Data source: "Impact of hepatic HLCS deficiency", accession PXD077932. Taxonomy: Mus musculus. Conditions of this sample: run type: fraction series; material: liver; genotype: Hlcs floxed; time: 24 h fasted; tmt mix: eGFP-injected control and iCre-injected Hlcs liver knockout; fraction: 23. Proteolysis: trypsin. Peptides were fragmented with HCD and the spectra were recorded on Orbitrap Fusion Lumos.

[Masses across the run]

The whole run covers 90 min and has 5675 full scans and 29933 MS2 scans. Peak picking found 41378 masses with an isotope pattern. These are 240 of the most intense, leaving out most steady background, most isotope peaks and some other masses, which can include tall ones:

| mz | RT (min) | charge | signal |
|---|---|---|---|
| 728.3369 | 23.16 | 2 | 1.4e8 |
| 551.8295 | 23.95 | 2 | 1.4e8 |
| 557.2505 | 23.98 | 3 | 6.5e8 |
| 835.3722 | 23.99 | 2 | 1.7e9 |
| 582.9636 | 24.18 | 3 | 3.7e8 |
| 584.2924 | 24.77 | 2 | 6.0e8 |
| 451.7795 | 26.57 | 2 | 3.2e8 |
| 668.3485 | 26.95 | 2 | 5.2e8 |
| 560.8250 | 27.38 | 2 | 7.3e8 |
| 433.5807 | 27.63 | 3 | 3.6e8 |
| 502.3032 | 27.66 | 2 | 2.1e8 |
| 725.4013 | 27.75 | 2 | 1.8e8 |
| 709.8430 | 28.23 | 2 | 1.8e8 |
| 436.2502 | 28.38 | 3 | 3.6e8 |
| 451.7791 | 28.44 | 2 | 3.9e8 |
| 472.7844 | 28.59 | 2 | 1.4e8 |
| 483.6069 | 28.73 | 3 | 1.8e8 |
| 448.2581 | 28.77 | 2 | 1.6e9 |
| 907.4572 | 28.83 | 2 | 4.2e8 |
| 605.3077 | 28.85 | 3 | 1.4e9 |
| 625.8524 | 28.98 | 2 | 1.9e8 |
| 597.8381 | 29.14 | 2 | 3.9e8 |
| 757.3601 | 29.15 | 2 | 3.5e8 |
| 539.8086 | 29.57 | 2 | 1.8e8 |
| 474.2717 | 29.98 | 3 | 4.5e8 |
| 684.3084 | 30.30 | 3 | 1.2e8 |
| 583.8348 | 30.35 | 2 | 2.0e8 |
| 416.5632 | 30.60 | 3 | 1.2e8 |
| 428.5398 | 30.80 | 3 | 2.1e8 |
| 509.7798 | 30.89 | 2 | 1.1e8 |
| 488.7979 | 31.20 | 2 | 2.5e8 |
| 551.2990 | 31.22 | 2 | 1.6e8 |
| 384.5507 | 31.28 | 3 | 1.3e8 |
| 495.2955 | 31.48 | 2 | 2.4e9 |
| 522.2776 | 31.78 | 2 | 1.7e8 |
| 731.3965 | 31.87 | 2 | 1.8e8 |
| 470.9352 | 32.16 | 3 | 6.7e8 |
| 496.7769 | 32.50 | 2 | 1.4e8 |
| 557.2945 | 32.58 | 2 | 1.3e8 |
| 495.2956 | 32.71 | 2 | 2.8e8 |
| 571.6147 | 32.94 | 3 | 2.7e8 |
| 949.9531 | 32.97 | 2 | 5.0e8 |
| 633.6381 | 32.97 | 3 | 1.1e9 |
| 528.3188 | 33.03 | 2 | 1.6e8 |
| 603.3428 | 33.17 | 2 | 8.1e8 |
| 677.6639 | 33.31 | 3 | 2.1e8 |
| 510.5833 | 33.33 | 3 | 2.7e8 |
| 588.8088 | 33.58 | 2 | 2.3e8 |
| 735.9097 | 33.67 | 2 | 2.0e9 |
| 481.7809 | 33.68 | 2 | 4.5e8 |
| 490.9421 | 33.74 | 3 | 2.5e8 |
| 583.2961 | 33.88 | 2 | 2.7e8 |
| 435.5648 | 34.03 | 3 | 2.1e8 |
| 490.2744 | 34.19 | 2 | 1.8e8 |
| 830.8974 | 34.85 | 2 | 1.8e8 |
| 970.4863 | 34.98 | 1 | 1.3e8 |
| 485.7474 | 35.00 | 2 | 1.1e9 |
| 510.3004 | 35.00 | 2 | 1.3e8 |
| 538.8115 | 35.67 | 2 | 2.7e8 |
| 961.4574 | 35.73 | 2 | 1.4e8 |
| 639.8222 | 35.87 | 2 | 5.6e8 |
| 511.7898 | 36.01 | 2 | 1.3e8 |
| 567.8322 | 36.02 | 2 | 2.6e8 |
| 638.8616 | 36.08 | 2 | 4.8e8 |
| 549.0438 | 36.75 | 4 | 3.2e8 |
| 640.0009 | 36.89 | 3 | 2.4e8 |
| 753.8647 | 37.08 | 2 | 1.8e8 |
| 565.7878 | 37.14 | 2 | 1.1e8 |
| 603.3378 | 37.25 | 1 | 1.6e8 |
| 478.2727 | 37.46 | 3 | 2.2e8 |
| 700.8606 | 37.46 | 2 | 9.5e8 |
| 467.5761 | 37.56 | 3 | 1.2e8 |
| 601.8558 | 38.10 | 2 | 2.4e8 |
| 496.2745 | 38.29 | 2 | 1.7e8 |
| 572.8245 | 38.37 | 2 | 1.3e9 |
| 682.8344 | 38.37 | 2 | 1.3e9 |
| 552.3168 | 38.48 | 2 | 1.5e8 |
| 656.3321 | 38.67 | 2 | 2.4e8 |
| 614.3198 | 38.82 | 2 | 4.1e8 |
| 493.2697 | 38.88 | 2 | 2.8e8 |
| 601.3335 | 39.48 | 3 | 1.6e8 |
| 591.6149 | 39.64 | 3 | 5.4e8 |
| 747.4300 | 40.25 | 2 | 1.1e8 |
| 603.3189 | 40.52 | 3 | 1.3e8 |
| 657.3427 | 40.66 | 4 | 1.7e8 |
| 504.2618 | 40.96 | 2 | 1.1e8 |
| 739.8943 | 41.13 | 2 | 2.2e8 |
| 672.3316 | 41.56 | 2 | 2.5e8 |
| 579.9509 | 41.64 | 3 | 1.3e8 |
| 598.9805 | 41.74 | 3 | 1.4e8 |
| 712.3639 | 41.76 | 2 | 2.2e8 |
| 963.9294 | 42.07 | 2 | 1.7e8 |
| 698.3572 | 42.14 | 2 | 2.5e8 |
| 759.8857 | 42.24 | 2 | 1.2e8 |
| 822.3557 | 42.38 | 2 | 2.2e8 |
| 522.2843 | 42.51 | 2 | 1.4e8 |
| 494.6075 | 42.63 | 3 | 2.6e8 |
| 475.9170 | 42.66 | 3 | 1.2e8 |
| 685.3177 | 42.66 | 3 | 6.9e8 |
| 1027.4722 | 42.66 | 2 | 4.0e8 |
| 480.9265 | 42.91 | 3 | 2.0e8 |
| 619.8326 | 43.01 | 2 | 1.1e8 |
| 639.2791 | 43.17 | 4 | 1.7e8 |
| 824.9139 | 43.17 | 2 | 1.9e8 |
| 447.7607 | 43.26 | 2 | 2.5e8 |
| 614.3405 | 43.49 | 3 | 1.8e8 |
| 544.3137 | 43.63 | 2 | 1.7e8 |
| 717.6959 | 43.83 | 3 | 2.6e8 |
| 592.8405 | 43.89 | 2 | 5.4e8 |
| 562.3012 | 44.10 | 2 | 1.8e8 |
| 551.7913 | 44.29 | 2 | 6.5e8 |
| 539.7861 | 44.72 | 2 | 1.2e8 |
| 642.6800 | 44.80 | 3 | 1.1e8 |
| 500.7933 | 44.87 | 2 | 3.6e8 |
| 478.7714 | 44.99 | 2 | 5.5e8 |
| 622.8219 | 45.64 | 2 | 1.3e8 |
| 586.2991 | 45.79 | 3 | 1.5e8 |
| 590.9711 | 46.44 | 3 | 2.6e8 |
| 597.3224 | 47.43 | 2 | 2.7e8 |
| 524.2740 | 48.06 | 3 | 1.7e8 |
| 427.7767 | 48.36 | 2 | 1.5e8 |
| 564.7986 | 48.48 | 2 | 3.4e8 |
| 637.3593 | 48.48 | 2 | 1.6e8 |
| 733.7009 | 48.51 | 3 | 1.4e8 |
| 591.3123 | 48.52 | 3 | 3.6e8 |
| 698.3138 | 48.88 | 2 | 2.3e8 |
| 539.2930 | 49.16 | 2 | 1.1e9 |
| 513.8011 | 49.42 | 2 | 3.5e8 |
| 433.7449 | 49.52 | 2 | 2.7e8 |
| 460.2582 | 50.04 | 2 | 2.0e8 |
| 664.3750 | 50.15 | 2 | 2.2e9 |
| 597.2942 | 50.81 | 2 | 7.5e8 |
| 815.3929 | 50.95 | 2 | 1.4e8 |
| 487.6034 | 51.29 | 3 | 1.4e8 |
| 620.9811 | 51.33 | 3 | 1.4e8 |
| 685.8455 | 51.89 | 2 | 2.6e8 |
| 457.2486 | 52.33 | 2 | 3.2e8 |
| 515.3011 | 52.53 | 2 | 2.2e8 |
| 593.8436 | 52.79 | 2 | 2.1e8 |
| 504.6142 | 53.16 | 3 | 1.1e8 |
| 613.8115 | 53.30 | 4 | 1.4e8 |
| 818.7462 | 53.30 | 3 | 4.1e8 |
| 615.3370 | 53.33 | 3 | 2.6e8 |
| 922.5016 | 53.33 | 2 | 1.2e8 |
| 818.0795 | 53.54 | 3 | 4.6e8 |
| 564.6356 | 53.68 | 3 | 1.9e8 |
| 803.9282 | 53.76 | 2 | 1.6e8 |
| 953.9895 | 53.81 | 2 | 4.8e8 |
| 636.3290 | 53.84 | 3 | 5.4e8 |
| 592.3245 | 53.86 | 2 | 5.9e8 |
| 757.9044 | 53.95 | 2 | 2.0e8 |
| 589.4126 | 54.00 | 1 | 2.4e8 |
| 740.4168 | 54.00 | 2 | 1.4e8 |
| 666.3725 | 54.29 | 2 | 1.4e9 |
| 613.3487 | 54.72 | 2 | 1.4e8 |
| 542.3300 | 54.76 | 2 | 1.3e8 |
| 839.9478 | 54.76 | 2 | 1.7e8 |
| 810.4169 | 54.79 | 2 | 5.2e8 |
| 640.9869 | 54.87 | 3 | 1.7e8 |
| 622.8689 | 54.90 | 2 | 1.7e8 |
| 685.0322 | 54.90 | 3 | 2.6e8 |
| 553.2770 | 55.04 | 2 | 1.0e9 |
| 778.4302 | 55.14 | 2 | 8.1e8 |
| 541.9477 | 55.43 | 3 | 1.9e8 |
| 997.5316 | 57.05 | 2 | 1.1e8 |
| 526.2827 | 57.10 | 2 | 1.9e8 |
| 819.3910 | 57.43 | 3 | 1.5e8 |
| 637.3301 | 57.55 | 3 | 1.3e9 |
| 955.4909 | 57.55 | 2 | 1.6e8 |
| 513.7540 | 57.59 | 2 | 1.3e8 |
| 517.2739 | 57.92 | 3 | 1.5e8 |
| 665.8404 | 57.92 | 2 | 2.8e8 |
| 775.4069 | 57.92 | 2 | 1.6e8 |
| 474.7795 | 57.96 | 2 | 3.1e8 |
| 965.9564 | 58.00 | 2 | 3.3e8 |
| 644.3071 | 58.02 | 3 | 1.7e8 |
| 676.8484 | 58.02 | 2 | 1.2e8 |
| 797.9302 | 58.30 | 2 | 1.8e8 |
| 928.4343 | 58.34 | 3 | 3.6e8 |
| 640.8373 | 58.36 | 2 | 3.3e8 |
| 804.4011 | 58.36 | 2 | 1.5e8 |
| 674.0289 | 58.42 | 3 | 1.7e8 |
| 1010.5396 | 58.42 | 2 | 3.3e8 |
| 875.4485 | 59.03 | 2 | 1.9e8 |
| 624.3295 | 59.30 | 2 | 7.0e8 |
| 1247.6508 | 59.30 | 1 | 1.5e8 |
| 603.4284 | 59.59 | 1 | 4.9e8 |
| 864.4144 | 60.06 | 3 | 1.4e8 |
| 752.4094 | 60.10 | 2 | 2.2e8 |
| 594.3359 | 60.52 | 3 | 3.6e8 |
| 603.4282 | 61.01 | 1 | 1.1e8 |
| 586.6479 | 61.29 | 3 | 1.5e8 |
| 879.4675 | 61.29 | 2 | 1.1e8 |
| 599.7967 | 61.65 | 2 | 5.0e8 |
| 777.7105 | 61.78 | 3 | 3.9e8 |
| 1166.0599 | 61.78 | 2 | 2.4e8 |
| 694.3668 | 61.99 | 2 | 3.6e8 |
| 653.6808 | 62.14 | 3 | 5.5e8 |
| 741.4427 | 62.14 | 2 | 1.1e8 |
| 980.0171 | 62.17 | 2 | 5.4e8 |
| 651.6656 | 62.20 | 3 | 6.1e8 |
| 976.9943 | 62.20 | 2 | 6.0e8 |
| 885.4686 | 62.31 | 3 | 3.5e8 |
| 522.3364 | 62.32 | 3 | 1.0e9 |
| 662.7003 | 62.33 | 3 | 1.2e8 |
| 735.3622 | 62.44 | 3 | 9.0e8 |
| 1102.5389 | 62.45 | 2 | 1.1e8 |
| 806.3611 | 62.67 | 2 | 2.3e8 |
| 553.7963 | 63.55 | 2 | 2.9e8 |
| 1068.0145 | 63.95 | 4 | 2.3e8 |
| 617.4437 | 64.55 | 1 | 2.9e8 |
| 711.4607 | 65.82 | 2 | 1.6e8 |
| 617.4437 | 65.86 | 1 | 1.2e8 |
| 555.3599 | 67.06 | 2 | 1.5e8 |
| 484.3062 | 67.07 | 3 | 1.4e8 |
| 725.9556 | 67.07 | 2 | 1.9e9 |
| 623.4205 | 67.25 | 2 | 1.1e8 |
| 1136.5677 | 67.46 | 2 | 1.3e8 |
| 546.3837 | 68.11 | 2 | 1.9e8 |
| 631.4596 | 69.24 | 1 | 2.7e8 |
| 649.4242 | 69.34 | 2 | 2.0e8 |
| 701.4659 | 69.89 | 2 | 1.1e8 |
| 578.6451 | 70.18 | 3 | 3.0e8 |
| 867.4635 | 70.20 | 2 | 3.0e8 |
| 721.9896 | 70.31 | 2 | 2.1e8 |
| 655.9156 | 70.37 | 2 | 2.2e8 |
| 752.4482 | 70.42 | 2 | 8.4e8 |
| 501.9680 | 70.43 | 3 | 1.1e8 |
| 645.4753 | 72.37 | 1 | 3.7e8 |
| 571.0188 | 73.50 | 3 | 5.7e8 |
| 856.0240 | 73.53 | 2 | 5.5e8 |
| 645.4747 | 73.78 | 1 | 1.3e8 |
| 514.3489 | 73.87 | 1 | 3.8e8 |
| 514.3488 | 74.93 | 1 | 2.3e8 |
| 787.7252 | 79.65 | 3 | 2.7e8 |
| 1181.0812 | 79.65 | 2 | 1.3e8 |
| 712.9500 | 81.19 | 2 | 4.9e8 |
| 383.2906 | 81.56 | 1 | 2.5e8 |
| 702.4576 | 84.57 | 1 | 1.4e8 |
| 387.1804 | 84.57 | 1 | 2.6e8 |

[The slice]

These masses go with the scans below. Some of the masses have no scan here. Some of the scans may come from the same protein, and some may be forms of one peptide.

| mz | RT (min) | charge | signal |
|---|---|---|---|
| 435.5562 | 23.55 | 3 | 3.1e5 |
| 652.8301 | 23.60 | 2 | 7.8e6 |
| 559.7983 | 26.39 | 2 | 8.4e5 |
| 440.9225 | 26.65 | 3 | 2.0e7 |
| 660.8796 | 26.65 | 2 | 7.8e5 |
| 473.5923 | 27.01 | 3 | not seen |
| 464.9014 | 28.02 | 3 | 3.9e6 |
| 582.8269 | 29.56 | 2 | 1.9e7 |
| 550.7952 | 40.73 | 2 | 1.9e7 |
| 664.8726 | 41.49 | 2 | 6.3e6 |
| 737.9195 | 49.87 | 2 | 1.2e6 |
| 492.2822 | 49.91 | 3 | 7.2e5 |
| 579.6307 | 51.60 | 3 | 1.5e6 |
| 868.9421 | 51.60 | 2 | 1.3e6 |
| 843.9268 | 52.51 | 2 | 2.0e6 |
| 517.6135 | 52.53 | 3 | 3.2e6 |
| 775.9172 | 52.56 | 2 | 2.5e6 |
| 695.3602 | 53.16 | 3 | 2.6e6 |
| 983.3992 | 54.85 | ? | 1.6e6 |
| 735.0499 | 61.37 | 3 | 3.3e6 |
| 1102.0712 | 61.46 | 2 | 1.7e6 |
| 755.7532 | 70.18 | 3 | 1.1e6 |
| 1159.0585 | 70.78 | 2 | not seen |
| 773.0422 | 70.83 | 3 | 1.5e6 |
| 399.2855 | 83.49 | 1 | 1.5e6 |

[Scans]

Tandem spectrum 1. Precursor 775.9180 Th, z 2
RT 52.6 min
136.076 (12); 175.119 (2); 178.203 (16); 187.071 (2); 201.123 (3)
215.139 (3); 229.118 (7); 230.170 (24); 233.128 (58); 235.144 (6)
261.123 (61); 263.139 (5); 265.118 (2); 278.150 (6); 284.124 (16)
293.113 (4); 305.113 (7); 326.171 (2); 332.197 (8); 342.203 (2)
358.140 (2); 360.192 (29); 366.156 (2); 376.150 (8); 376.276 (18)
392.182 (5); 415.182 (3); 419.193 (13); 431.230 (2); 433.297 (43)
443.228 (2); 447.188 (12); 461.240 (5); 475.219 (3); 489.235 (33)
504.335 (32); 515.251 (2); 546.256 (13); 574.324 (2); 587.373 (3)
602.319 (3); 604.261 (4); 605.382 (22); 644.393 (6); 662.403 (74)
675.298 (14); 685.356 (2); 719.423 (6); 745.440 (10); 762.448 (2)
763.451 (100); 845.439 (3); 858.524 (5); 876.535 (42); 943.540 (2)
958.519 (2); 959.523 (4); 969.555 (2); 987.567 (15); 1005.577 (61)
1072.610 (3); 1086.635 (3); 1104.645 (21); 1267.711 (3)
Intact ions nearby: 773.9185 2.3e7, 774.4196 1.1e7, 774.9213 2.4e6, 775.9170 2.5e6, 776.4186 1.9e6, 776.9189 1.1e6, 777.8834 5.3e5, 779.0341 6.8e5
Explained peaks:
136.076 imm. Y
187.071 b2+
201.123 int VE-CO
215.139 int IT
229.118 int VE
230.170 intact tag
233.128 int PY-CO
235.144 int YV-CO
261.123 int PY
263.139 int YV
284.124 b3+
342.203 int VEI
360.192 int PYV
376.150 int DPY
376.276 y1+
392.182 int YVE
419.193 a4+
433.297 y2+
447.188 b4+
475.219 int DPYV
489.235 int PYVE
504.335 y3+
546.256 b5+
587.373 y4-H2O+
602.319 int PYVEI
605.382 y4+
644.393 y5-H2O+
662.403 y5+
675.298 b6+
745.440 y6-H2O+
763.451 y6+
858.524 y7-H2O+
876.535 y7+
987.567 y8-H2O+
1005.577 y8+
1086.635 y9-H2O+
1104.645 y9+
1267.711 y10+
Plausible peptides: {"ADPYVEITGTAGK(tmt)": "99%"}
From: Deoxynucleoside triphosphate triphosphohydrolase SAMHD1 (Samhd1, Q60710)

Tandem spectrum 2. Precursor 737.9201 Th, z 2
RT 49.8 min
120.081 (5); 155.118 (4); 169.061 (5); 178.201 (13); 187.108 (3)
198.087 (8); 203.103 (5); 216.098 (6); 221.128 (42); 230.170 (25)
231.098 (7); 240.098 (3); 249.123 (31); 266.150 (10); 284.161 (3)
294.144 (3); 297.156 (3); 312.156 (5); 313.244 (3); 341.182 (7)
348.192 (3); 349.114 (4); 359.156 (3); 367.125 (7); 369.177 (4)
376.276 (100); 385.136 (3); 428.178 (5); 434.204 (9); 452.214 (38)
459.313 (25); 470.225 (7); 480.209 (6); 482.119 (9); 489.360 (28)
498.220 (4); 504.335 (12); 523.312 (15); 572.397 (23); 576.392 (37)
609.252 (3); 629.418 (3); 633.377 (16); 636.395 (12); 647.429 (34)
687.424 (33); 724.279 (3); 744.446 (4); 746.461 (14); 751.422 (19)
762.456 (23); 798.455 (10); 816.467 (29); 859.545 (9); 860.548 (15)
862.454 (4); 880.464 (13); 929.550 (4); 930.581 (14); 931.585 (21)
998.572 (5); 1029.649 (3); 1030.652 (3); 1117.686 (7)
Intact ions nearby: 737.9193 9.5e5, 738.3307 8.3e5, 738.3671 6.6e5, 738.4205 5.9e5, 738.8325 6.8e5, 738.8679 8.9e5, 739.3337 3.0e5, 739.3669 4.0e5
Explained peaks:
203.103 a2+
230.170 intact tag
231.098 b2+
359.156 b3+
376.276 y1+
428.178 b4-H2O+
504.335 y2+
633.377 y3+
746.461 y4+
859.545 y5+
930.581 y6+
1029.649 y7+
1030.652 y7+ iso1
Plausible peptides: {"TEQSVALLEQK(tmt)": "99%"}
From: Microtubule-actin cross-linking factor 1, isoforms 1/2/3/4 (Macf1, Q9QXZ0)

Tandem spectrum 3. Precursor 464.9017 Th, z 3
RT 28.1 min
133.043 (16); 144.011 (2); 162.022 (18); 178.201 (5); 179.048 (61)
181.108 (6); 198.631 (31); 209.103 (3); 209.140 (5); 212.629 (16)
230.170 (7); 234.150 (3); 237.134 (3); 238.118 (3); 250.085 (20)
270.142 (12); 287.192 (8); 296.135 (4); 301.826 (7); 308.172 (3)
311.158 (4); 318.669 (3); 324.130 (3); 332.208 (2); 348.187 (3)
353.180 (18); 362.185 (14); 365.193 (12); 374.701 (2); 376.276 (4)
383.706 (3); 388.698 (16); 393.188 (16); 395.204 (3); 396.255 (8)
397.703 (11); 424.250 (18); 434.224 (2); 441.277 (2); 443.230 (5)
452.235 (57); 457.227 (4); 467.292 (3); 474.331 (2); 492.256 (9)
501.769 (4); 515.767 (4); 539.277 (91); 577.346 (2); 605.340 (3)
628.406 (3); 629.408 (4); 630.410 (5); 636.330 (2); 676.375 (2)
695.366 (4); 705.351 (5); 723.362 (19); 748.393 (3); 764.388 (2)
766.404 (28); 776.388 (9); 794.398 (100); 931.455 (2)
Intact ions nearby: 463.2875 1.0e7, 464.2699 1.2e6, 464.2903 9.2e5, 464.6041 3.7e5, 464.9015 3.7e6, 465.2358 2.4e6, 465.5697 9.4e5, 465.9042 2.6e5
Explained peaks:
133.043 imm. C(cam)
179.048 y1+
181.108 int AH-CO
209.103 int AH
209.140 int HV-CO
212.629 b2++
230.170 intact tag
237.134 int HV
250.085 y2+
270.142 b3++
287.192 b1+
296.135 int SAH
308.172 int AHV
318.669 b4++
353.180 b5-H2O++
362.185 b5++
388.698 b6-H2O++
393.188 int PSAH
395.204 int SAHV
396.255 a2+
397.703 b6++
424.250 b2+
457.227 b7-H2O++
492.256 int PSAHV
515.767 b8++
539.277 b3+
605.340 int PSAHVL
636.330 b4+
695.366 a5+
705.351 b5-H2O+
723.362 b5+
766.404 a6+
776.388 b6-H2O+
794.398 b6+
931.455 b7+
Plausible peptides: {"(tmt)-GHDPSAHVLAC(cam)": "99%"}
From: 5-oxoprolinase (Oplah, Q8K010)

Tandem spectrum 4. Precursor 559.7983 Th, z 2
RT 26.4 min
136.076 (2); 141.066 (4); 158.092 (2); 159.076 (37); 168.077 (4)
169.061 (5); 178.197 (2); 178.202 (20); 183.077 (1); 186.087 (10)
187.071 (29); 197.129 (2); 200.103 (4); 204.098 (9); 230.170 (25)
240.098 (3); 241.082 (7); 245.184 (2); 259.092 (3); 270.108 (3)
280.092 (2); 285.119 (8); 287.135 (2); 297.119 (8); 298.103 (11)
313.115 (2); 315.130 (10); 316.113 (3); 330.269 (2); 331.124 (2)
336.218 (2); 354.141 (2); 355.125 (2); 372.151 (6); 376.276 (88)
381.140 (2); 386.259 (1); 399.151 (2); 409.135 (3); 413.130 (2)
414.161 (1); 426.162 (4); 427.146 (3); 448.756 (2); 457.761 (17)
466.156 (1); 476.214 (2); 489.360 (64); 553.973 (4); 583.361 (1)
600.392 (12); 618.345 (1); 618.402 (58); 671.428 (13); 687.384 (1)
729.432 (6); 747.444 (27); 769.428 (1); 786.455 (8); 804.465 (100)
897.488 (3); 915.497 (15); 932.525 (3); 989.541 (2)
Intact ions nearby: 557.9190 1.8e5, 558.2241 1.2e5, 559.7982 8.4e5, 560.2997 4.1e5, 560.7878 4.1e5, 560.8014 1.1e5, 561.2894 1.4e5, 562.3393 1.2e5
Explained peaks:
158.092 int QG-CO
159.076 a2+
169.061 b2-H2O+
186.087 int QG
187.071 b2+
200.103 int AQ
230.170 intact tag
241.082 int EE-H2O
259.092 int EE
287.135 a3+
297.119 b3-H2O+
298.103 b3-NH3+
315.130 b3+
316.113 int GEE
354.141 b4-H2O+
355.125 b4-NH3+
372.151 b4+
376.276 y1+
457.761 y6-H2O++
489.360 y2+
600.392 y3-H2O+
618.402 y3+
729.432 y4-H2O+
747.444 y4+
786.455 y5-H2O+
804.465 y5+
915.497 y6-NH3+
932.525 y6+
Plausible peptides: {"DAQGEELK(tmt)": "99%"}
From: ELKS/Rab6-interacting/CAST family member 1 (Erc1, Q99MI1)

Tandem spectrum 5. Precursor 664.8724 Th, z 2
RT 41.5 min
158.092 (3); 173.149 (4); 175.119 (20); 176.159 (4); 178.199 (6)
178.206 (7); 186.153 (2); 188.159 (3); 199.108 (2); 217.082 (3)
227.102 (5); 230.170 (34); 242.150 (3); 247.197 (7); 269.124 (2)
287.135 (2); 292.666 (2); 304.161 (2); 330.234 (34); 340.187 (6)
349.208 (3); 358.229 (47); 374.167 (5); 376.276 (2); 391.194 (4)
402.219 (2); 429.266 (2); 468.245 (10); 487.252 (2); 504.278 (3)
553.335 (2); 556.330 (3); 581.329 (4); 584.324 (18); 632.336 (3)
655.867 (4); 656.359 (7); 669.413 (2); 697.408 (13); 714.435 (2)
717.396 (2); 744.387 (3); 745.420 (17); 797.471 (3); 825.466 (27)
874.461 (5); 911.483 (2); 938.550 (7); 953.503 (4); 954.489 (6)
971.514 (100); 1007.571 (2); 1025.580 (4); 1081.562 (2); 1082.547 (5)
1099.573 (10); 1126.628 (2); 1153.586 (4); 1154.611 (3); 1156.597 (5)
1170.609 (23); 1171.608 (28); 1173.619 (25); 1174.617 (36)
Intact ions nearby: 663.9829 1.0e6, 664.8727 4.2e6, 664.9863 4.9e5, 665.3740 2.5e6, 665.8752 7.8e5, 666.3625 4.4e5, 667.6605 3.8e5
Explained peaks:
158.092 y1-NH3+
175.119 y1+
199.108 int PE-CO
217.082 int SE
227.102 int PE
230.170 intact tag
242.150 int LQ
287.135 y2-NH3+
304.161 y2+
330.234 a1+
340.187 int PEL
358.229 b1+
374.167 y3-NH3+
391.194 y3+
468.245 int PELQ
487.252 y4-NH3+
504.278 y4+
556.330 a3+
581.329 int PELQI
584.324 b3+
632.336 y5+
655.867 p-H2O++
656.359 p-NH3++
669.413 a4+
697.408 b4+
745.420 y6+
797.471 a5+
825.466 b5+
874.461 y7+
938.550 b6+
953.503 y8-H2O+
954.489 y8-NH3+
971.514 y8+
1007.571 b7-H2O+
1025.580 b7+
Plausible peptides: {"(tmt)-QPELQISER": "99%"}
From: Deoxynucleoside triphosphate triphosphohydrolase SAMHD1 (Samhd1, Q60710)

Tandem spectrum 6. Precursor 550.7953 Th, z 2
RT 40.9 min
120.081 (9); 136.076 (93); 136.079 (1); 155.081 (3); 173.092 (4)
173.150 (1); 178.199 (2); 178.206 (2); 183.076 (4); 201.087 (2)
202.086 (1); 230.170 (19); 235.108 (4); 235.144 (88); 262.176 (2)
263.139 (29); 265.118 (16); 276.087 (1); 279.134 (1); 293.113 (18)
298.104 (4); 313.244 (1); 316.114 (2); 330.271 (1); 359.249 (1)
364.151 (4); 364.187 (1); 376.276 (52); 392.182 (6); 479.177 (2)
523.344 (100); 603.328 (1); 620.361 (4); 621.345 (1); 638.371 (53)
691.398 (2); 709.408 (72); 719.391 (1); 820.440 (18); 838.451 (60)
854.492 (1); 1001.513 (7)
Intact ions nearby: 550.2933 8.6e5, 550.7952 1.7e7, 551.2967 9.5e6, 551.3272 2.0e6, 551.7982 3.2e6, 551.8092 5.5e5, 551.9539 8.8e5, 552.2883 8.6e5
Explained peaks:
120.081 imm. F
136.076 imm. Y
173.092 int EA-CO
183.076 int EA-H2O
201.087 int EA
230.170 intact tag
235.144 a2+
263.139 b2+
265.118 int YE-CO
293.113 int YE
298.104 int EAD-H2O
316.114 int EAD
359.249 y1-NH3+
364.151 int YEA
364.187 a3+
376.276 y1+
392.182 b3+
479.177 int YEAD
523.344 y2+
620.361 y3-H2O+
621.345 y3-NH3+
638.371 y3+
691.398 y4-H2O+
709.408 y4+
820.440 y5-H2O+
838.451 y5+
1001.513 y6+
Plausible peptides: {"VYEADFK(tmt)": "99%"}
From: Transcription factor A, mitochondrial (Tfam, P40630)

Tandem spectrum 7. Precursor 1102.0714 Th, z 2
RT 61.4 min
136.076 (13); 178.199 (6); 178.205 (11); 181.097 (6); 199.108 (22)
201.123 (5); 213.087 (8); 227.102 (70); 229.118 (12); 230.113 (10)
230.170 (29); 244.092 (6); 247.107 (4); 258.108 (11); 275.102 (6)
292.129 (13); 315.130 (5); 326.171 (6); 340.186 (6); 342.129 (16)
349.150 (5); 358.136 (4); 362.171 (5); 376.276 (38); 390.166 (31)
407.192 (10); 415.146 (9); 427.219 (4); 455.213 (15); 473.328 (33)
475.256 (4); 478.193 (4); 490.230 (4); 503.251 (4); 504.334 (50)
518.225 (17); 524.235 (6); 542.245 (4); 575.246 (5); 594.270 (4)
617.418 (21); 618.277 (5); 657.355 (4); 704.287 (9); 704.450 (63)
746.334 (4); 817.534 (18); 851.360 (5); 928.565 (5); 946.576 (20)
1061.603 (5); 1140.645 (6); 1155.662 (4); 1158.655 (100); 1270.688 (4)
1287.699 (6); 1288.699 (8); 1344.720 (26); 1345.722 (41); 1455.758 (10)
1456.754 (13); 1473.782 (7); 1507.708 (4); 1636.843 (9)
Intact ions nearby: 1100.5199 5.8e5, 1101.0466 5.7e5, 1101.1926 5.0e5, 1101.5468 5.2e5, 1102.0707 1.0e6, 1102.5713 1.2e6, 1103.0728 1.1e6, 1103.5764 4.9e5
Explained peaks:
136.076 imm. Y
199.108 int PE-CO
201.123 a2+
213.087 int PD
227.102 int PE
229.118 b2+
230.170 intact tag
292.129 int YQ
315.130 int QGE
326.171 int DLP
340.186 int LPE
342.129 int EPD
349.150 int YQG
376.276 y1+
390.166 int PEY
455.213 int DLPE
478.193 int EYQG
503.251 int LPEY
504.334 y2+
518.225 int PEYQ
542.245 int PDEIS
575.246 int PEYQG
617.418 y3+
704.287 int PEYQGE
704.450 y4+
817.534 y5+
928.565 y6-H2O+
946.576 y6+
1061.603 y7+
1140.645 y8-H2O+
1158.655 y8+
1287.699 y9+
1288.699 y9+ iso1
1344.720 y10+
1345.722 y10+ iso1
1455.758 y11-NH3+
1456.754 y11-NH3+ iso1
Plausible peptides: {"IDLPEYQGEPDEISIQK(tmt)": "99%"}
From: Inosine triphosphate pyrophosphatase (Itpa, Q9D892)

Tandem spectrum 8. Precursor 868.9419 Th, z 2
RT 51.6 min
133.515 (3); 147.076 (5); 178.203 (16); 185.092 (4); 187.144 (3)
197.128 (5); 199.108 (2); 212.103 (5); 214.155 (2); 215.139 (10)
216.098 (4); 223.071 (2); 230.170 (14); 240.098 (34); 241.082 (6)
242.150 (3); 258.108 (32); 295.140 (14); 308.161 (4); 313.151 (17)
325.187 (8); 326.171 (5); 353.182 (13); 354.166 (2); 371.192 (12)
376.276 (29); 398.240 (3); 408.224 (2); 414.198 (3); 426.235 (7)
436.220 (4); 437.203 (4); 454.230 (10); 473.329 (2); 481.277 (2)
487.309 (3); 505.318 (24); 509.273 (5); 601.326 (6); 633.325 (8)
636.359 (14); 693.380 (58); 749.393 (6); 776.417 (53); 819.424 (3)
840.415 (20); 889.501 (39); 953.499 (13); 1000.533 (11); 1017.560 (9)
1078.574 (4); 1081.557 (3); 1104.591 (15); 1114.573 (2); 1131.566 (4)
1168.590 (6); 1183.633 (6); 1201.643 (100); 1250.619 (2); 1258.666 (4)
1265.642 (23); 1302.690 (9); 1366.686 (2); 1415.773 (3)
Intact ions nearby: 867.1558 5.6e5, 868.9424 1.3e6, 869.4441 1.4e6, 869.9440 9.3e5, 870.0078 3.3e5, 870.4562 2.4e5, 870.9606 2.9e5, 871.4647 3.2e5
Explained peaks:
185.092 int PS
187.144 int LT-CO
197.128 int LT-H2O
199.108 int TP
214.155 int QL-CO
215.139 int LT
216.098 int SQ
230.170 intact tag
240.098 b2-H2O+
241.082 b2-NH3+
242.150 int QL
258.108 b2+
295.140 int PSQ-H2O
313.151 int PSQ
353.182 b3-H2O+
354.166 b3-NH3+
371.192 b3+
376.276 y1+
414.198 int TPSQ
426.235 int PSQL
454.230 b4-H2O+
487.309 y2-H2O+
505.318 y2+
601.326 y9-CH4SO++
633.325 y9++
636.359 y3+
693.380 y4+
776.417 y5-CH4SO+
840.415 y5+
889.501 y6-CH4SO+
953.499 y6+
1017.560 y7-CH4SO+
1081.557 y7+
1104.591 y8-CH4SO+
1168.590 y8+
1201.643 y9-CH4SO+
1265.642 y9+
1302.690 y10-CH4SO+
1366.686 y10+
1415.773 y11-CH4SO+
Plausible peptides: {"EQLTPSQLM(ox)GMEK(tmt)": "99%"}
From: Transcription factor A, mitochondrial (Tfam, P40630)

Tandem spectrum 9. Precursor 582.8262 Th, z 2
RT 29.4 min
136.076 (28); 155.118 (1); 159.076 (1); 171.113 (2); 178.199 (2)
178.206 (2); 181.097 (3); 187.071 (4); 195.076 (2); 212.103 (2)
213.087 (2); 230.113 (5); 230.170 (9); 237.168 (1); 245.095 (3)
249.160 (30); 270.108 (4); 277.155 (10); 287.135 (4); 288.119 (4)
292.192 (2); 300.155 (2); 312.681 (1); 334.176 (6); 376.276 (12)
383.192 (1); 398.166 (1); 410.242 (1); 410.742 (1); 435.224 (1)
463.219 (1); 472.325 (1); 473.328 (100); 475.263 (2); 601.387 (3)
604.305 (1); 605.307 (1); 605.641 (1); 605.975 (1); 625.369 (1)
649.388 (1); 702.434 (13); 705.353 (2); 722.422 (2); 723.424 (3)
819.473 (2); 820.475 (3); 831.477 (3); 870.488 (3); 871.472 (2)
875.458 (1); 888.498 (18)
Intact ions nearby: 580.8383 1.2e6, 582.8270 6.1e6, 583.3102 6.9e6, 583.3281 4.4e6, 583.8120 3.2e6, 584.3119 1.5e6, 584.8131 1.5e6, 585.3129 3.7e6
Explained peaks:
136.076 imm. Y
159.076 int GE-CO
171.113 int LG
187.071 int GE
212.103 int TQ-H2O
230.113 int TQ
230.170 intact tag
249.160 a2+
270.108 int GET-H2O
277.155 b2+
288.119 int GET
300.155 int LGE
334.176 b3+
376.276 y1+
435.224 a4+
463.219 b4+
473.328 y2+
601.387 y3+
702.434 y4+
831.477 y5+
870.488 y6-H2O+
871.472 y6-NH3+
888.498 y6+
Plausible peptides: {"YLGETQPK(tmt)": "99%"}
From: Deoxynucleoside triphosphate triphosphohydrolase SAMHD1 (Samhd1, Q60710)

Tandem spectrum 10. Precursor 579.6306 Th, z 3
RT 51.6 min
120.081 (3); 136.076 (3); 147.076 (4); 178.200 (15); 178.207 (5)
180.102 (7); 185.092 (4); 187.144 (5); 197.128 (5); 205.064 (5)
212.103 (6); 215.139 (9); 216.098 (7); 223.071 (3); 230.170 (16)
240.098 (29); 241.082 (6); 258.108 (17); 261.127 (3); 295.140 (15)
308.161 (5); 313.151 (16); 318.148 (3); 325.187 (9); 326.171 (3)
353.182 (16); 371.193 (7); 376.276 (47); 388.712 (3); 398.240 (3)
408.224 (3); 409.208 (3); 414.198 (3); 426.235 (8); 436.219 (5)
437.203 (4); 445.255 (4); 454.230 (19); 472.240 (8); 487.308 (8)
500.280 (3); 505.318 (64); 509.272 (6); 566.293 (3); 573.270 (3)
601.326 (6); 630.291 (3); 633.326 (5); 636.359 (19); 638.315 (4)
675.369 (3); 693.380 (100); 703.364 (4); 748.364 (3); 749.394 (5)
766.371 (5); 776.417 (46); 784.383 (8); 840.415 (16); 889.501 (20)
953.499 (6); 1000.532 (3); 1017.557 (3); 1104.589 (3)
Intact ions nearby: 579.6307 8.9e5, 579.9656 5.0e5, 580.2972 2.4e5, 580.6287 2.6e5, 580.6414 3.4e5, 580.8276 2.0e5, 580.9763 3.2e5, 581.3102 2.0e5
Same neutral mass as scan 8, at another charge and at about the same time. Recurring here: scan 8's b3+, y1+, y2+, y3+, y4+, y5+, y6+ and y9++.
Explained peaks:
185.092 int PS
187.144 int LT-CO
197.128 int LT-H2O
205.064 int M(ox)G
215.139 int LT
216.098 int SQ
230.170 intact tag
240.098 b2-H2O+
241.082 b2-NH3+
258.108 b2+
261.127 int LM(ox)
295.140 int PSQ-H2O
313.151 int PSQ
318.148 int LM(ox)G
353.182 b3-H2O+
371.193 b3+
376.276 y1+
414.198 int TPSQ
426.235 int PSQL
454.230 b4-H2O+
472.240 b4+
487.308 y2-H2O+
505.318 y2+
573.270 int PSQLM(ox)
601.326 y9-CH4SO++
630.291 int PSQLM(ox)G
633.326 y9++
636.359 y3+
638.315 b6-H2O+
675.369 y4-H2O+
693.380 y4+
766.371 b7-H2O+
776.417 y5-CH4SO+
784.383 b7+
840.415 y5+
889.501 y6-CH4SO+
953.499 y6+
1017.557 y7-CH4SO+
1104.589 y8-CH4SO+
Plausible peptides: {"EQLTPSQLM(ox)GMEK(tmt)": "99%"}
From: Transcription factor A, mitochondrial (Tfam, P40630)

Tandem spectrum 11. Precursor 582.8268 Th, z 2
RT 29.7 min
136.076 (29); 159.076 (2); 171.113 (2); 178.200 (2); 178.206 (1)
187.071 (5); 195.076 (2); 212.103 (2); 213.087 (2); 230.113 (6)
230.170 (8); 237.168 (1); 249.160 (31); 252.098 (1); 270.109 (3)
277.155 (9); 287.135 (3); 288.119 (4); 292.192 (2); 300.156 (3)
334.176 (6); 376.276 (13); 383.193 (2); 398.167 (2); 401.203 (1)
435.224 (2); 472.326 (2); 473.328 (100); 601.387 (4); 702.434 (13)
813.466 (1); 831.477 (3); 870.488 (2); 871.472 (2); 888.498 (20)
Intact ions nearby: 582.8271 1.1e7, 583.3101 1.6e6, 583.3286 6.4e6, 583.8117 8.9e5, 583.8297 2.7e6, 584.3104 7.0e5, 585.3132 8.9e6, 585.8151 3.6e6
Same precursor as scan 9 and at about the same time. The peaks in common include that scan's b2+, b3+, y1+, y2+, y3+, y4+, y5+ and y6+.
Explained peaks:
136.076 imm. Y
159.076 int GE-CO
171.113 int LG
187.071 int GE
212.103 int TQ-H2O
230.113 int TQ
230.170 intact tag
249.160 a2+
270.109 int GET-H2O
277.155 b2+
288.119 int GET
300.156 int LGE
334.176 b3+
376.276 y1+
401.203 int LGET
473.328 y2+
601.387 y3+
702.434 y4+
813.466 y5-H2O+
831.477 y5+
870.488 y6-H2O+
871.472 y6-NH3+
888.498 y6+
Plausible peptides: {"YLGETQPK(tmt)": "99%"}
From: Deoxynucleoside triphosphate triphosphohydrolase SAMHD1 (Samhd1, Q60710)

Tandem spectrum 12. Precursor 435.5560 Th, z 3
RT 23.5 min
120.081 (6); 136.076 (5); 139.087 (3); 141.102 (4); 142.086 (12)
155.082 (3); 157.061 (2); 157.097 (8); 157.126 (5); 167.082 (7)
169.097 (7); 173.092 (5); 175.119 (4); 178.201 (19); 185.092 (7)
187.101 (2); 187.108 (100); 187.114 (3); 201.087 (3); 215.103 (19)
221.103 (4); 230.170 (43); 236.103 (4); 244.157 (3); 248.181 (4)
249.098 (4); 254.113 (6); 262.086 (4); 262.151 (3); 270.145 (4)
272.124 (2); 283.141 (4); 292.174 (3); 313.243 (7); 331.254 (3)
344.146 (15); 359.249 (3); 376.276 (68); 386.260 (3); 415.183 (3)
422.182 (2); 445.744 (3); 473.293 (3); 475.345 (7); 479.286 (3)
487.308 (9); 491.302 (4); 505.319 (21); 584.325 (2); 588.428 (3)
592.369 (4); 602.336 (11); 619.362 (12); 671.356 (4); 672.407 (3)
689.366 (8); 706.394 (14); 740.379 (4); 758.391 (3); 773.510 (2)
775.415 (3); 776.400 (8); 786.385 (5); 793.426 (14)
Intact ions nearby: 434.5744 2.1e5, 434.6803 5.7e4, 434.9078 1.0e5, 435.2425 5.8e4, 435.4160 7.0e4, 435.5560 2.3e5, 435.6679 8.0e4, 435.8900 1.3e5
Explained peaks:
173.092 int EA-CO
187.108 a2+
201.087 int EA
215.103 b2+
230.170 intact tag
244.157 y2-H2O++
359.249 y1-NH3+
376.276 y1+
487.308 y2-H2O+
505.319 y2+
689.366 y5-NH3+
706.394 y5+
775.415 y6-H2O+
776.400 y6-NH3+
793.426 y6+
Plausible peptides: {"(ac)-ATPEASGSGEK(tmt)": "95%"}
From: Cytochrome b5 type B (Cyb5b, Q9CQX2)

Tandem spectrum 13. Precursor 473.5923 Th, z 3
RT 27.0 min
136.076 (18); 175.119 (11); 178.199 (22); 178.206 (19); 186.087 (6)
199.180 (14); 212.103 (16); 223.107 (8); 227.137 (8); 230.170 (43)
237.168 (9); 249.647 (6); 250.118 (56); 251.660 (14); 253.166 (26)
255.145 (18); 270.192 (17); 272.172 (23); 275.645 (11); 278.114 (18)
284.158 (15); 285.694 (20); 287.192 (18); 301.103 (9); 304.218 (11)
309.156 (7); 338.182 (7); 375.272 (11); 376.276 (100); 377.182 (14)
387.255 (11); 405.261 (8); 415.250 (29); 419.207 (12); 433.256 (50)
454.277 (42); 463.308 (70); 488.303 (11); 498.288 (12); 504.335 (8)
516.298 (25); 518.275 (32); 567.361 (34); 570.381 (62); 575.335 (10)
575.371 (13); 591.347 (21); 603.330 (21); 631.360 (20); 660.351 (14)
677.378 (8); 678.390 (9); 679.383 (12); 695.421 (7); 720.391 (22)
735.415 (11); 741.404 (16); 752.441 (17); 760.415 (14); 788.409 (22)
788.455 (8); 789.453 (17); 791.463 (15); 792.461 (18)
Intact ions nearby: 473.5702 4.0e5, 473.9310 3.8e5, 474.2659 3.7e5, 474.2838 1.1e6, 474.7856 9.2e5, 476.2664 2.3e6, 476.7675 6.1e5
Explained peaks:
175.119 y1+
230.170 intact tag
255.145 y2-NH3+
272.172 y2+
287.192 b1+
387.255 a2+
415.250 b2+
419.207 y3+
454.277 y4-CH4SO+
488.303 a3+
498.288 b3-H2O+
516.298 b3+
518.275 y4+
567.361 y5-CH4SO+
575.335 a4+
603.330 b4+
631.360 y5+
660.351 b5+
695.421 y6-CH4SO+
752.441 y7-CH4SO+
760.415 a6+
788.409 b6+
Plausible peptides: {"(tmt)-GQTSGQIVM(ox)PR": "99%"}
From: Inosine triphosphate pyrophosphatase (Itpa, Q9D892)

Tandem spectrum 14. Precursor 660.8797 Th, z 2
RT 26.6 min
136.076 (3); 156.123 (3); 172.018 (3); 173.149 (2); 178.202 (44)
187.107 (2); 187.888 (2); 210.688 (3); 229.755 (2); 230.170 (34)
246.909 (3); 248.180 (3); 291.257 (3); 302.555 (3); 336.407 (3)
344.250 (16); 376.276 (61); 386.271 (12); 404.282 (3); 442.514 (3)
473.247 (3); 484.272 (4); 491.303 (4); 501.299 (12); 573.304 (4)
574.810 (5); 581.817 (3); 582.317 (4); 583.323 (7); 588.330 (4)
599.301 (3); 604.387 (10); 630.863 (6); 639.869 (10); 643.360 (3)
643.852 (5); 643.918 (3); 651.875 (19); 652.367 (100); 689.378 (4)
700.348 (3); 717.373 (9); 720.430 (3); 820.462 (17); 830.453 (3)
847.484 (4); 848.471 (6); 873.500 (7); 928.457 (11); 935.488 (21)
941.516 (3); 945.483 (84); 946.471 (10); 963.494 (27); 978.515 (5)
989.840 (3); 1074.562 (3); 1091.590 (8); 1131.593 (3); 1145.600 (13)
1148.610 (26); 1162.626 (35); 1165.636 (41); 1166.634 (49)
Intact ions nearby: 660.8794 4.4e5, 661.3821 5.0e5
Explained peaks:
230.170 intact tag
376.276 y1+
386.271 b1+
473.247 b6++
484.272 b2-NH3+
491.303 y2+
501.299 b2+
588.330 b3+
604.387 y3+
651.875 p-H2O++
652.367 p-NH3++
689.378 a4+
700.348 b4-NH3+
717.373 b4+
820.462 y5+
830.453 b5+
928.457 b6-NH3+
935.488 y6+
945.483 b6+
Plausible peptides: {"(tmt)-RDSELDK(tmt)": "99%"}
From: Protein phosphatase 1B (Ppm1b, P36993)

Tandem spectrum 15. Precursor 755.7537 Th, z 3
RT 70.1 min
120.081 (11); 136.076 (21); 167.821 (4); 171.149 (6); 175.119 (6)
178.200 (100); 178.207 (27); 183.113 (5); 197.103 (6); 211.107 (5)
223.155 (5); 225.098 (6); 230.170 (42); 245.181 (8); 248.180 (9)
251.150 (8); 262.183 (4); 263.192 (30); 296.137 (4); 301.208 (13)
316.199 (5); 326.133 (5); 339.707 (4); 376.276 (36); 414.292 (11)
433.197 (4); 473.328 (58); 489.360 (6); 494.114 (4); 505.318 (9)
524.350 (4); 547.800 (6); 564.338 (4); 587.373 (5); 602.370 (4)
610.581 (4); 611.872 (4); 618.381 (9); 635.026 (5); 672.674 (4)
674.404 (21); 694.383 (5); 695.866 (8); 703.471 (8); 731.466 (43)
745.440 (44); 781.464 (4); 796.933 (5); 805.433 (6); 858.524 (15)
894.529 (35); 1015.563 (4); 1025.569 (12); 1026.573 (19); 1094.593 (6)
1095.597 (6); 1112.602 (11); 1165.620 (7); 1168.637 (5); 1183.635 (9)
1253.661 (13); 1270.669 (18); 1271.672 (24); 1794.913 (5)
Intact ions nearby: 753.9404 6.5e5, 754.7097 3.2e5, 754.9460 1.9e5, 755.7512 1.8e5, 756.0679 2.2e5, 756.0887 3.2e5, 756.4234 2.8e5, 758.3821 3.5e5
Explained peaks:
120.081 imm. F
136.076 imm. Y
197.103 int SH-CO
223.155 int HI-CO
225.098 int SH
230.170 intact tag
251.150 int HI
296.137 int ASH
301.208 b1+
376.276 y1+
414.292 b2+
473.328 y2+
587.373 y3+
618.381 b4+
674.404 y4+
703.471 a5+
731.466 b5+
745.440 y5+
858.524 y6+
894.529 b6+
1025.569 b7+
1094.593 b8-H2O+
1095.597 b8-H2O+ iso1
1112.602 b8+
1165.620 b9-H2O+
1183.635 b9+
1270.669 b10+
1271.672 b10+ iso1
Plausible peptides: {"(tmt)-ALFGLYMSASHIASNPK(tmt)": "99%"}
From: ER membrane protein complex subunit 2 (Emc2, Q9CRD2)

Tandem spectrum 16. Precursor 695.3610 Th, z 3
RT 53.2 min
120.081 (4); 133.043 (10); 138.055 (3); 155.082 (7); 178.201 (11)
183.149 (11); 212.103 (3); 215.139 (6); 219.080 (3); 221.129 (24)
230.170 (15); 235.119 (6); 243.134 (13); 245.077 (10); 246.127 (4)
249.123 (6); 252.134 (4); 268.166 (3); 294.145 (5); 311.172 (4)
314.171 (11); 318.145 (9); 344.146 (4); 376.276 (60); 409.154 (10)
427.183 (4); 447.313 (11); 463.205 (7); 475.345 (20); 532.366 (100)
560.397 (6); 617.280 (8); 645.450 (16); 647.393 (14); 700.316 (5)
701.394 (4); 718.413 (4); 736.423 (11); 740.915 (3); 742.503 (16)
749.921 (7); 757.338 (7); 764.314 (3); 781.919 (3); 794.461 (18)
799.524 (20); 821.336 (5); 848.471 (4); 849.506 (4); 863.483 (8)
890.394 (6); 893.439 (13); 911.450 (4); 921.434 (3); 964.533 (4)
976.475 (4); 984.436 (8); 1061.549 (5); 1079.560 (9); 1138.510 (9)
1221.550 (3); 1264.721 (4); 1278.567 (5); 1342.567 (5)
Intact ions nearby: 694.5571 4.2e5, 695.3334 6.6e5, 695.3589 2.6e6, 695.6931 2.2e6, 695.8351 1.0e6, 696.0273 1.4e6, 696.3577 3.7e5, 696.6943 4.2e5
Explained peaks:
120.081 imm. F
133.043 imm. C(cam)
155.082 int GP
212.103 int GGP
221.129 a2+
230.170 intact tag
235.119 int PH
249.123 b2+
268.166 int GPI
376.276 y1+
409.154 b3+
463.205 int PHGGGG
475.345 y2+
532.366 y3+
645.450 y4+
742.503 y5+
749.921 y15-CH4SO++
781.919 y15++
799.524 y6+
984.436 b10+
1138.510 b12+
1221.550 b13-CH4SO+
1264.721 y13-CH4SO+
1278.567 b14-CH4SO+
1342.567 b14+
Plausible peptides: {"TFC(cam)IPHGGGGPGM(ox)GPIGVK(tmt)": "90%", "TFC(cam)IPHGGGGP(ox)GMGPIGVK(tmt)": "5%"}
Too few site-determining ions to place the modification firmly.
From: Glycine dehydrogenase (decarboxylating), mitochondrial (Gldc, Q91W43)

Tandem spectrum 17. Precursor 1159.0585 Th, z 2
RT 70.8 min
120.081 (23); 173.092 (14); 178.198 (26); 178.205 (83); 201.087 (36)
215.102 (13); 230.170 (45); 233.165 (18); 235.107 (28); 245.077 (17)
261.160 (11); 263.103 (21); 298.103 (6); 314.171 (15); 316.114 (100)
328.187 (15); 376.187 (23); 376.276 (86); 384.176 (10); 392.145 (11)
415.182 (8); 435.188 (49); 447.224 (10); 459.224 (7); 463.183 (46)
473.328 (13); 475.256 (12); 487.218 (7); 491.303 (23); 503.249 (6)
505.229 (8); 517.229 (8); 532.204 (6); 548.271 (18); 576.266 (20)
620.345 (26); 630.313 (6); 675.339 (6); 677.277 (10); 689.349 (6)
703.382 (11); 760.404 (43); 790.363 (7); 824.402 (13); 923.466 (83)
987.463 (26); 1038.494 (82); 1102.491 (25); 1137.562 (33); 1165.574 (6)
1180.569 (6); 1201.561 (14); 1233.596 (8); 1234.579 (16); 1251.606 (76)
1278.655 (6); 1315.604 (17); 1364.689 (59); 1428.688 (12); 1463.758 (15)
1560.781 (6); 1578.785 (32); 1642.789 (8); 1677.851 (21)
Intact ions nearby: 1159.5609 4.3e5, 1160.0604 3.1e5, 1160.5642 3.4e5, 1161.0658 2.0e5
Explained peaks:
120.081 imm. F
173.092 a2+
201.087 b2+
230.170 intact tag
298.103 b3-H2O+
314.171 int VDV
316.114 b3+
328.187 int IVD
376.187 int DFI
376.276 y1+
392.145 int EDF
435.188 a4+
463.183 b4+
475.256 int DFIV
491.303 y2+
505.229 int EDFI
548.271 a5+
576.266 b5+
620.345 y3+
675.339 b6+
703.382 y4-CH4SO+
760.404 y5-CH4SO+
790.363 b7+
824.402 y5+
923.466 y6-CH4SO+
987.463 y6+
1038.494 y7-CH4SO+
1102.491 y7+
1137.562 y8-CH4SO+
1201.561 y8+
1251.606 y9-CH4SO+
1315.604 y9+
1364.689 y10-CH4SO+
1428.688 y10+
1463.758 y11-CH4SO+
1578.785 y12-CH4SO+
1642.789 y12+
1677.851 y13-CH4SO+
Plausible peptides: {"AEDFIVDVINVDYGM(ox)EDK(tmt)": "99%"}
From: Deoxynucleoside triphosphate triphosphohydrolase SAMHD1 (Samhd1, Q60710)

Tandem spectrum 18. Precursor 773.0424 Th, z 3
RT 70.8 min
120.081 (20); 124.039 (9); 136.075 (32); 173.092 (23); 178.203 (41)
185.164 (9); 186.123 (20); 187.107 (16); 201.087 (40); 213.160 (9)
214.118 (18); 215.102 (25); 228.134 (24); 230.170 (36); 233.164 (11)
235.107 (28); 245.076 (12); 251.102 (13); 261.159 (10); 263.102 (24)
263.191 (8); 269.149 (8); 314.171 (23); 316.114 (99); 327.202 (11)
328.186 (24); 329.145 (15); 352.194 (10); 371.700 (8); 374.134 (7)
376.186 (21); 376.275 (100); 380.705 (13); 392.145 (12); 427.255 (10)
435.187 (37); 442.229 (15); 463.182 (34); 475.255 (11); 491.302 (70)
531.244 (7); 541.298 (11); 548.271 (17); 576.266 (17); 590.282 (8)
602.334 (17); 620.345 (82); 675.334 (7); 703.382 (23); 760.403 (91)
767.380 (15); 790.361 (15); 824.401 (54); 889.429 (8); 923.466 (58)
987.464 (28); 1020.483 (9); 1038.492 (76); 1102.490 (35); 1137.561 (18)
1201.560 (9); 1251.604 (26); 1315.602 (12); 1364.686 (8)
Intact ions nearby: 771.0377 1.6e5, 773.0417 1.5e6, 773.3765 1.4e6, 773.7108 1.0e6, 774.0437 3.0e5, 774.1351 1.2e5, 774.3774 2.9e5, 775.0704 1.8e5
The same neutral mass as scan 17, in a different charge state and at about the same time. The peaks in common include that scan's y1+, y2+, y3+, y5+, y6+, y7+, y8+ and y9+.
Explained peaks:
120.081 imm. F
136.075 imm. Y
173.092 a2+
185.164 int IV-CO
186.123 int NV-CO
187.107 int VD-CO
201.087 b2+
213.160 int IV
214.118 int NV
215.102 int VD
228.134 int IN
230.170 intact tag
233.164 int FI-CO
235.107 int DF-CO
245.076 int ED
261.159 int FI
263.102 int DF
314.171 int VDV
316.114 b3+
327.202 int VIN
328.186 int IVD
329.145 int NVD
374.134 int EDF-H2O
376.186 int DFI
376.275 y1+
392.145 int EDF
427.255 int IVDV
435.187 a4+
442.229 int DVIN
463.182 b4+
475.255 int DFIV
491.302 y2+
548.271 a5+
576.266 b5+
602.334 y3-H2O+
620.345 y3+
675.334 b6+
703.382 y4-CH4SO+
760.403 y5-CH4SO+
767.380 y4+
790.361 b7+
824.401 y5+
889.429 b8+
923.466 y6-CH4SO+
987.464 y6+
1038.492 y7-CH4SO+
1102.490 y7+
1137.561 y8-CH4SO+
1201.560 y8+
1251.604 y9-CH4SO+
1315.602 y9+
1364.686 y10-CH4SO+
Plausible peptides: {"AEDFIVDVINVDYGM(ox)EDK(tmt)": "99%"}
From: Deoxynucleoside triphosphate triphosphohydrolase SAMHD1 (Samhd1, Q60710)

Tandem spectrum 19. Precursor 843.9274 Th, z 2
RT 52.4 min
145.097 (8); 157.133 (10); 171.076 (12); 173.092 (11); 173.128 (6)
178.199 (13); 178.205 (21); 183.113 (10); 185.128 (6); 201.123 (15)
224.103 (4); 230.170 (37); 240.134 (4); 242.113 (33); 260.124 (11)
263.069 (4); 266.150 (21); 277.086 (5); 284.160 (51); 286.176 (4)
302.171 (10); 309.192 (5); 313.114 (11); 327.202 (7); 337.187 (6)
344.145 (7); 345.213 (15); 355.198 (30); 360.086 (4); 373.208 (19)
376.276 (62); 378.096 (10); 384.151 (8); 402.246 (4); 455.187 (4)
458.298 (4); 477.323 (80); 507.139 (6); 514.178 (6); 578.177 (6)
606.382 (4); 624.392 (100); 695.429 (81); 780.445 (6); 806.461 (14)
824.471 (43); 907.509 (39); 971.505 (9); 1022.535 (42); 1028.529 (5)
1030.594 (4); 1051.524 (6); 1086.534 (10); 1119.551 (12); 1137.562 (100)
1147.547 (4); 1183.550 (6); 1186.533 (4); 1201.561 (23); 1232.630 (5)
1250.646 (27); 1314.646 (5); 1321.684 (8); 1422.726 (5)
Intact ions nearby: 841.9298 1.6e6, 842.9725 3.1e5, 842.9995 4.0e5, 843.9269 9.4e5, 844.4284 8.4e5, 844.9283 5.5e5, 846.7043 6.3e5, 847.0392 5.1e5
Explained peaks:
145.097 int TA-CO
157.133 int AI-CO
173.092 int TA
173.128 a2+
183.113 b2-H2O+
185.128 int AI
201.123 b2+
230.170 intact tag
242.113 int STA-H2O
260.124 int STA
263.069 int DM(ox)
277.086 int M(ox)E
284.160 b3-H2O+
286.176 int TAI
302.171 b3+
344.145 int IDD
345.213 a4+
355.198 b4-H2O+
373.208 b4+
376.276 y1+
378.096 int DDM(ox)
477.323 y2+
507.139 int DDM(ox)E
606.382 y3-H2O+
624.392 y3+
695.429 y4+
806.461 y5-H2O+
824.471 y5+
907.509 y6-CH4SO+
971.505 y6+
1022.535 y7-CH4SO+
1086.534 y7+
1137.562 y8-CH4SO+
1183.550 y8-H2O+
1201.561 y8+
1250.646 y9-CH4SO+
1314.646 y9+
1321.684 y10-CH4SO+
1422.726 y11-CH4SO+
Plausible peptides: {"ISTAIDDM(ox)EAFTK(tmt)": "99%"}
From: Deoxynucleoside triphosphate triphosphohydrolase SAMHD1 (Samhd1, Q60710)

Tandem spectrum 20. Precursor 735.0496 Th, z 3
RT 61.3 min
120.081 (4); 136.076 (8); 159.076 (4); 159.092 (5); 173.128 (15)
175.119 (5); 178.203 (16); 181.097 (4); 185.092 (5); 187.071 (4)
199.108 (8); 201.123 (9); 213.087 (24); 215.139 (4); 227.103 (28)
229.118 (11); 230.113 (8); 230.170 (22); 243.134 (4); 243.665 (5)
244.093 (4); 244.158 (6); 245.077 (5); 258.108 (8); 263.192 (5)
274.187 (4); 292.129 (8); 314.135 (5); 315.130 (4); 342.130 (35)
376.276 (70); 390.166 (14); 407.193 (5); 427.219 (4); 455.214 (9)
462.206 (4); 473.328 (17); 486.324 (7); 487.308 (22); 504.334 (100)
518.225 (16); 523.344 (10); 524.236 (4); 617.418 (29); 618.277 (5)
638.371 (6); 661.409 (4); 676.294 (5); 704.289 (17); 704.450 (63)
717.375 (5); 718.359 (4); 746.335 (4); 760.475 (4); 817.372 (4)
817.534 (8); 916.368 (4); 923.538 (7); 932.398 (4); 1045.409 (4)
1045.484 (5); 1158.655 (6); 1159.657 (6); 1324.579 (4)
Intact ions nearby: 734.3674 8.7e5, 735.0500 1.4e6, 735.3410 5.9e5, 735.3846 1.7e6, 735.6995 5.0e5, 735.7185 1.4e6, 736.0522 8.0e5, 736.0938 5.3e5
Same neutral mass as scan 7, in a different charge state and at about the same time. Recurring here: that scan's b2+, y1+, y2+, y3+, y4+, y5+ and y8+.
Explained peaks:
136.076 imm. Y
159.076 int GE-CO
185.092 int PD-CO
187.071 int GE
199.108 int PE-CO
201.123 a2+
213.087 int PD
215.139 int EI-CO
227.103 int PE
229.118 b2+
230.170 intact tag
243.134 int EI
244.158 y2-NH3++
245.077 int DE
292.129 int YQ
315.130 int QGE
342.130 int EPD
376.276 y1+
390.166 int PEY
455.214 int DLPE
486.324 y2-H2O+
487.308 y2-NH3+
504.334 y2+
518.225 int PEYQ
617.418 y3+
704.289 int PEYQGE
704.450 y4+
817.534 y5+
1045.484 b9+
1158.655 y8+
1159.657 y8+ iso1
Plausible peptides: {"IDLPEYQGEPDEISIQK(tmt)": "90%"}
From: Inosine triphosphate pyrophosphatase (Itpa, Q9D892)

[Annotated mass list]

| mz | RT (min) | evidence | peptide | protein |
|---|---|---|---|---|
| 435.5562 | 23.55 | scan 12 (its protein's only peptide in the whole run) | (ac)-ATPEASGSGEK(tmt) | Cyb5b (rests on one peptide) |
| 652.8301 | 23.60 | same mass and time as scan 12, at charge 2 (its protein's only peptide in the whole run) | (ac)-ATPEASGSGEK(tmt) | Cyb5b (rests on one peptide) |
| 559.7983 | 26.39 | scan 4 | DAQGEELK(tmt) | Erc1 |
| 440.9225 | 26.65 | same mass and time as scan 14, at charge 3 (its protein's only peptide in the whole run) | (tmt)-RDSELDK(tmt) | Ppm1b (rests on one peptide) |
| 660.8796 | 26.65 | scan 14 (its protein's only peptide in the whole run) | (tmt)-RDSELDK(tmt) | Ppm1b (rests on one peptide) |
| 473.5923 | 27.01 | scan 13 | (tmt)-GQTSGQIVM(ox)PR | Itpa |
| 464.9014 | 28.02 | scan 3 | (tmt)-GHDPSAHVLAC(cam) | Oplah |
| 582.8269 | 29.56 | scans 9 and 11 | YLGETQPK(tmt) | Samhd1 |
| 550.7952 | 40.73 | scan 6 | VYEADFK(tmt) | Tfam |
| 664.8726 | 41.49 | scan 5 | (tmt)-QPELQISER | Samhd1 |
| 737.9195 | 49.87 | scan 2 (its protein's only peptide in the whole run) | TEQSVALLEQK(tmt) | Macf1 (rests on one peptide) |
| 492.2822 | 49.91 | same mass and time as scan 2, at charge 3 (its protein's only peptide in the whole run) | TEQSVALLEQK(tmt) | Macf1 (rests on one peptide) |
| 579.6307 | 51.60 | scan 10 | EQLTPSQLM(ox)GMEK(tmt) | Tfam |
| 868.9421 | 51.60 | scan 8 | EQLTPSQLM(ox)GMEK(tmt) | Tfam |
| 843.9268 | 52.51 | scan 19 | ISTAIDDM(ox)EAFTK(tmt) | Samhd1 |
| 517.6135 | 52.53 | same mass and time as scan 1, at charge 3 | ADPYVEITGTAGK(tmt) | Samhd1 |
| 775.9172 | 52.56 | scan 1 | ADPYVEITGTAGK(tmt) | Samhd1 |
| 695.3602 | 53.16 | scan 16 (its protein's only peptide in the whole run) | TFC(cam)IPHGGGGPGM(ox)GPIGVK(tmt) (site uncertain) | Gldc (rests on one peptide) |
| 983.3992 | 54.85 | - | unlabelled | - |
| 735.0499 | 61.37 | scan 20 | IDLPEYQGEPDEISIQK(tmt) | Itpa |
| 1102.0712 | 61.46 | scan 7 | IDLPEYQGEPDEISIQK(tmt) | Itpa |
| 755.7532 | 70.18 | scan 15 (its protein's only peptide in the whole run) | (tmt)-ALFGLYMSASHIASNPK(tmt) | Emc2 (rests on one peptide) |
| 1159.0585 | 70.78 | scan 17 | AEDFIVDVINVDYGM(ox)EDK(tmt) | Samhd1 |
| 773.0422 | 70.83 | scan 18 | AEDFIVDVINVDYGM(ox)EDK(tmt) | Samhd1 |
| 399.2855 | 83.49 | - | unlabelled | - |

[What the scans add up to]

- Scans 1, 5, 9, 11, 17, 18 and 19: 5 peptides of Deoxynucleoside triphosphate triphosphohydrolase SAMHD1 (Samhd1, Q60710). These scans cover residues 218-226, 436-448, 452-464, 499-506 and 537-554 of its 658 residues.
- Scans 6, 8 and 10: 2 peptides of Transcription factor A, mitochondrial (Tfam, P40630). These scans cover residues 97-103 and 118-130 of its 243 residues.
- Scans 7, 13 and 20: 2 peptides of Inosine triphosphate pyrophosphatase (Itpa, Q9D892). These scans cover residues 40-56 and 134-144 of its 198 residues.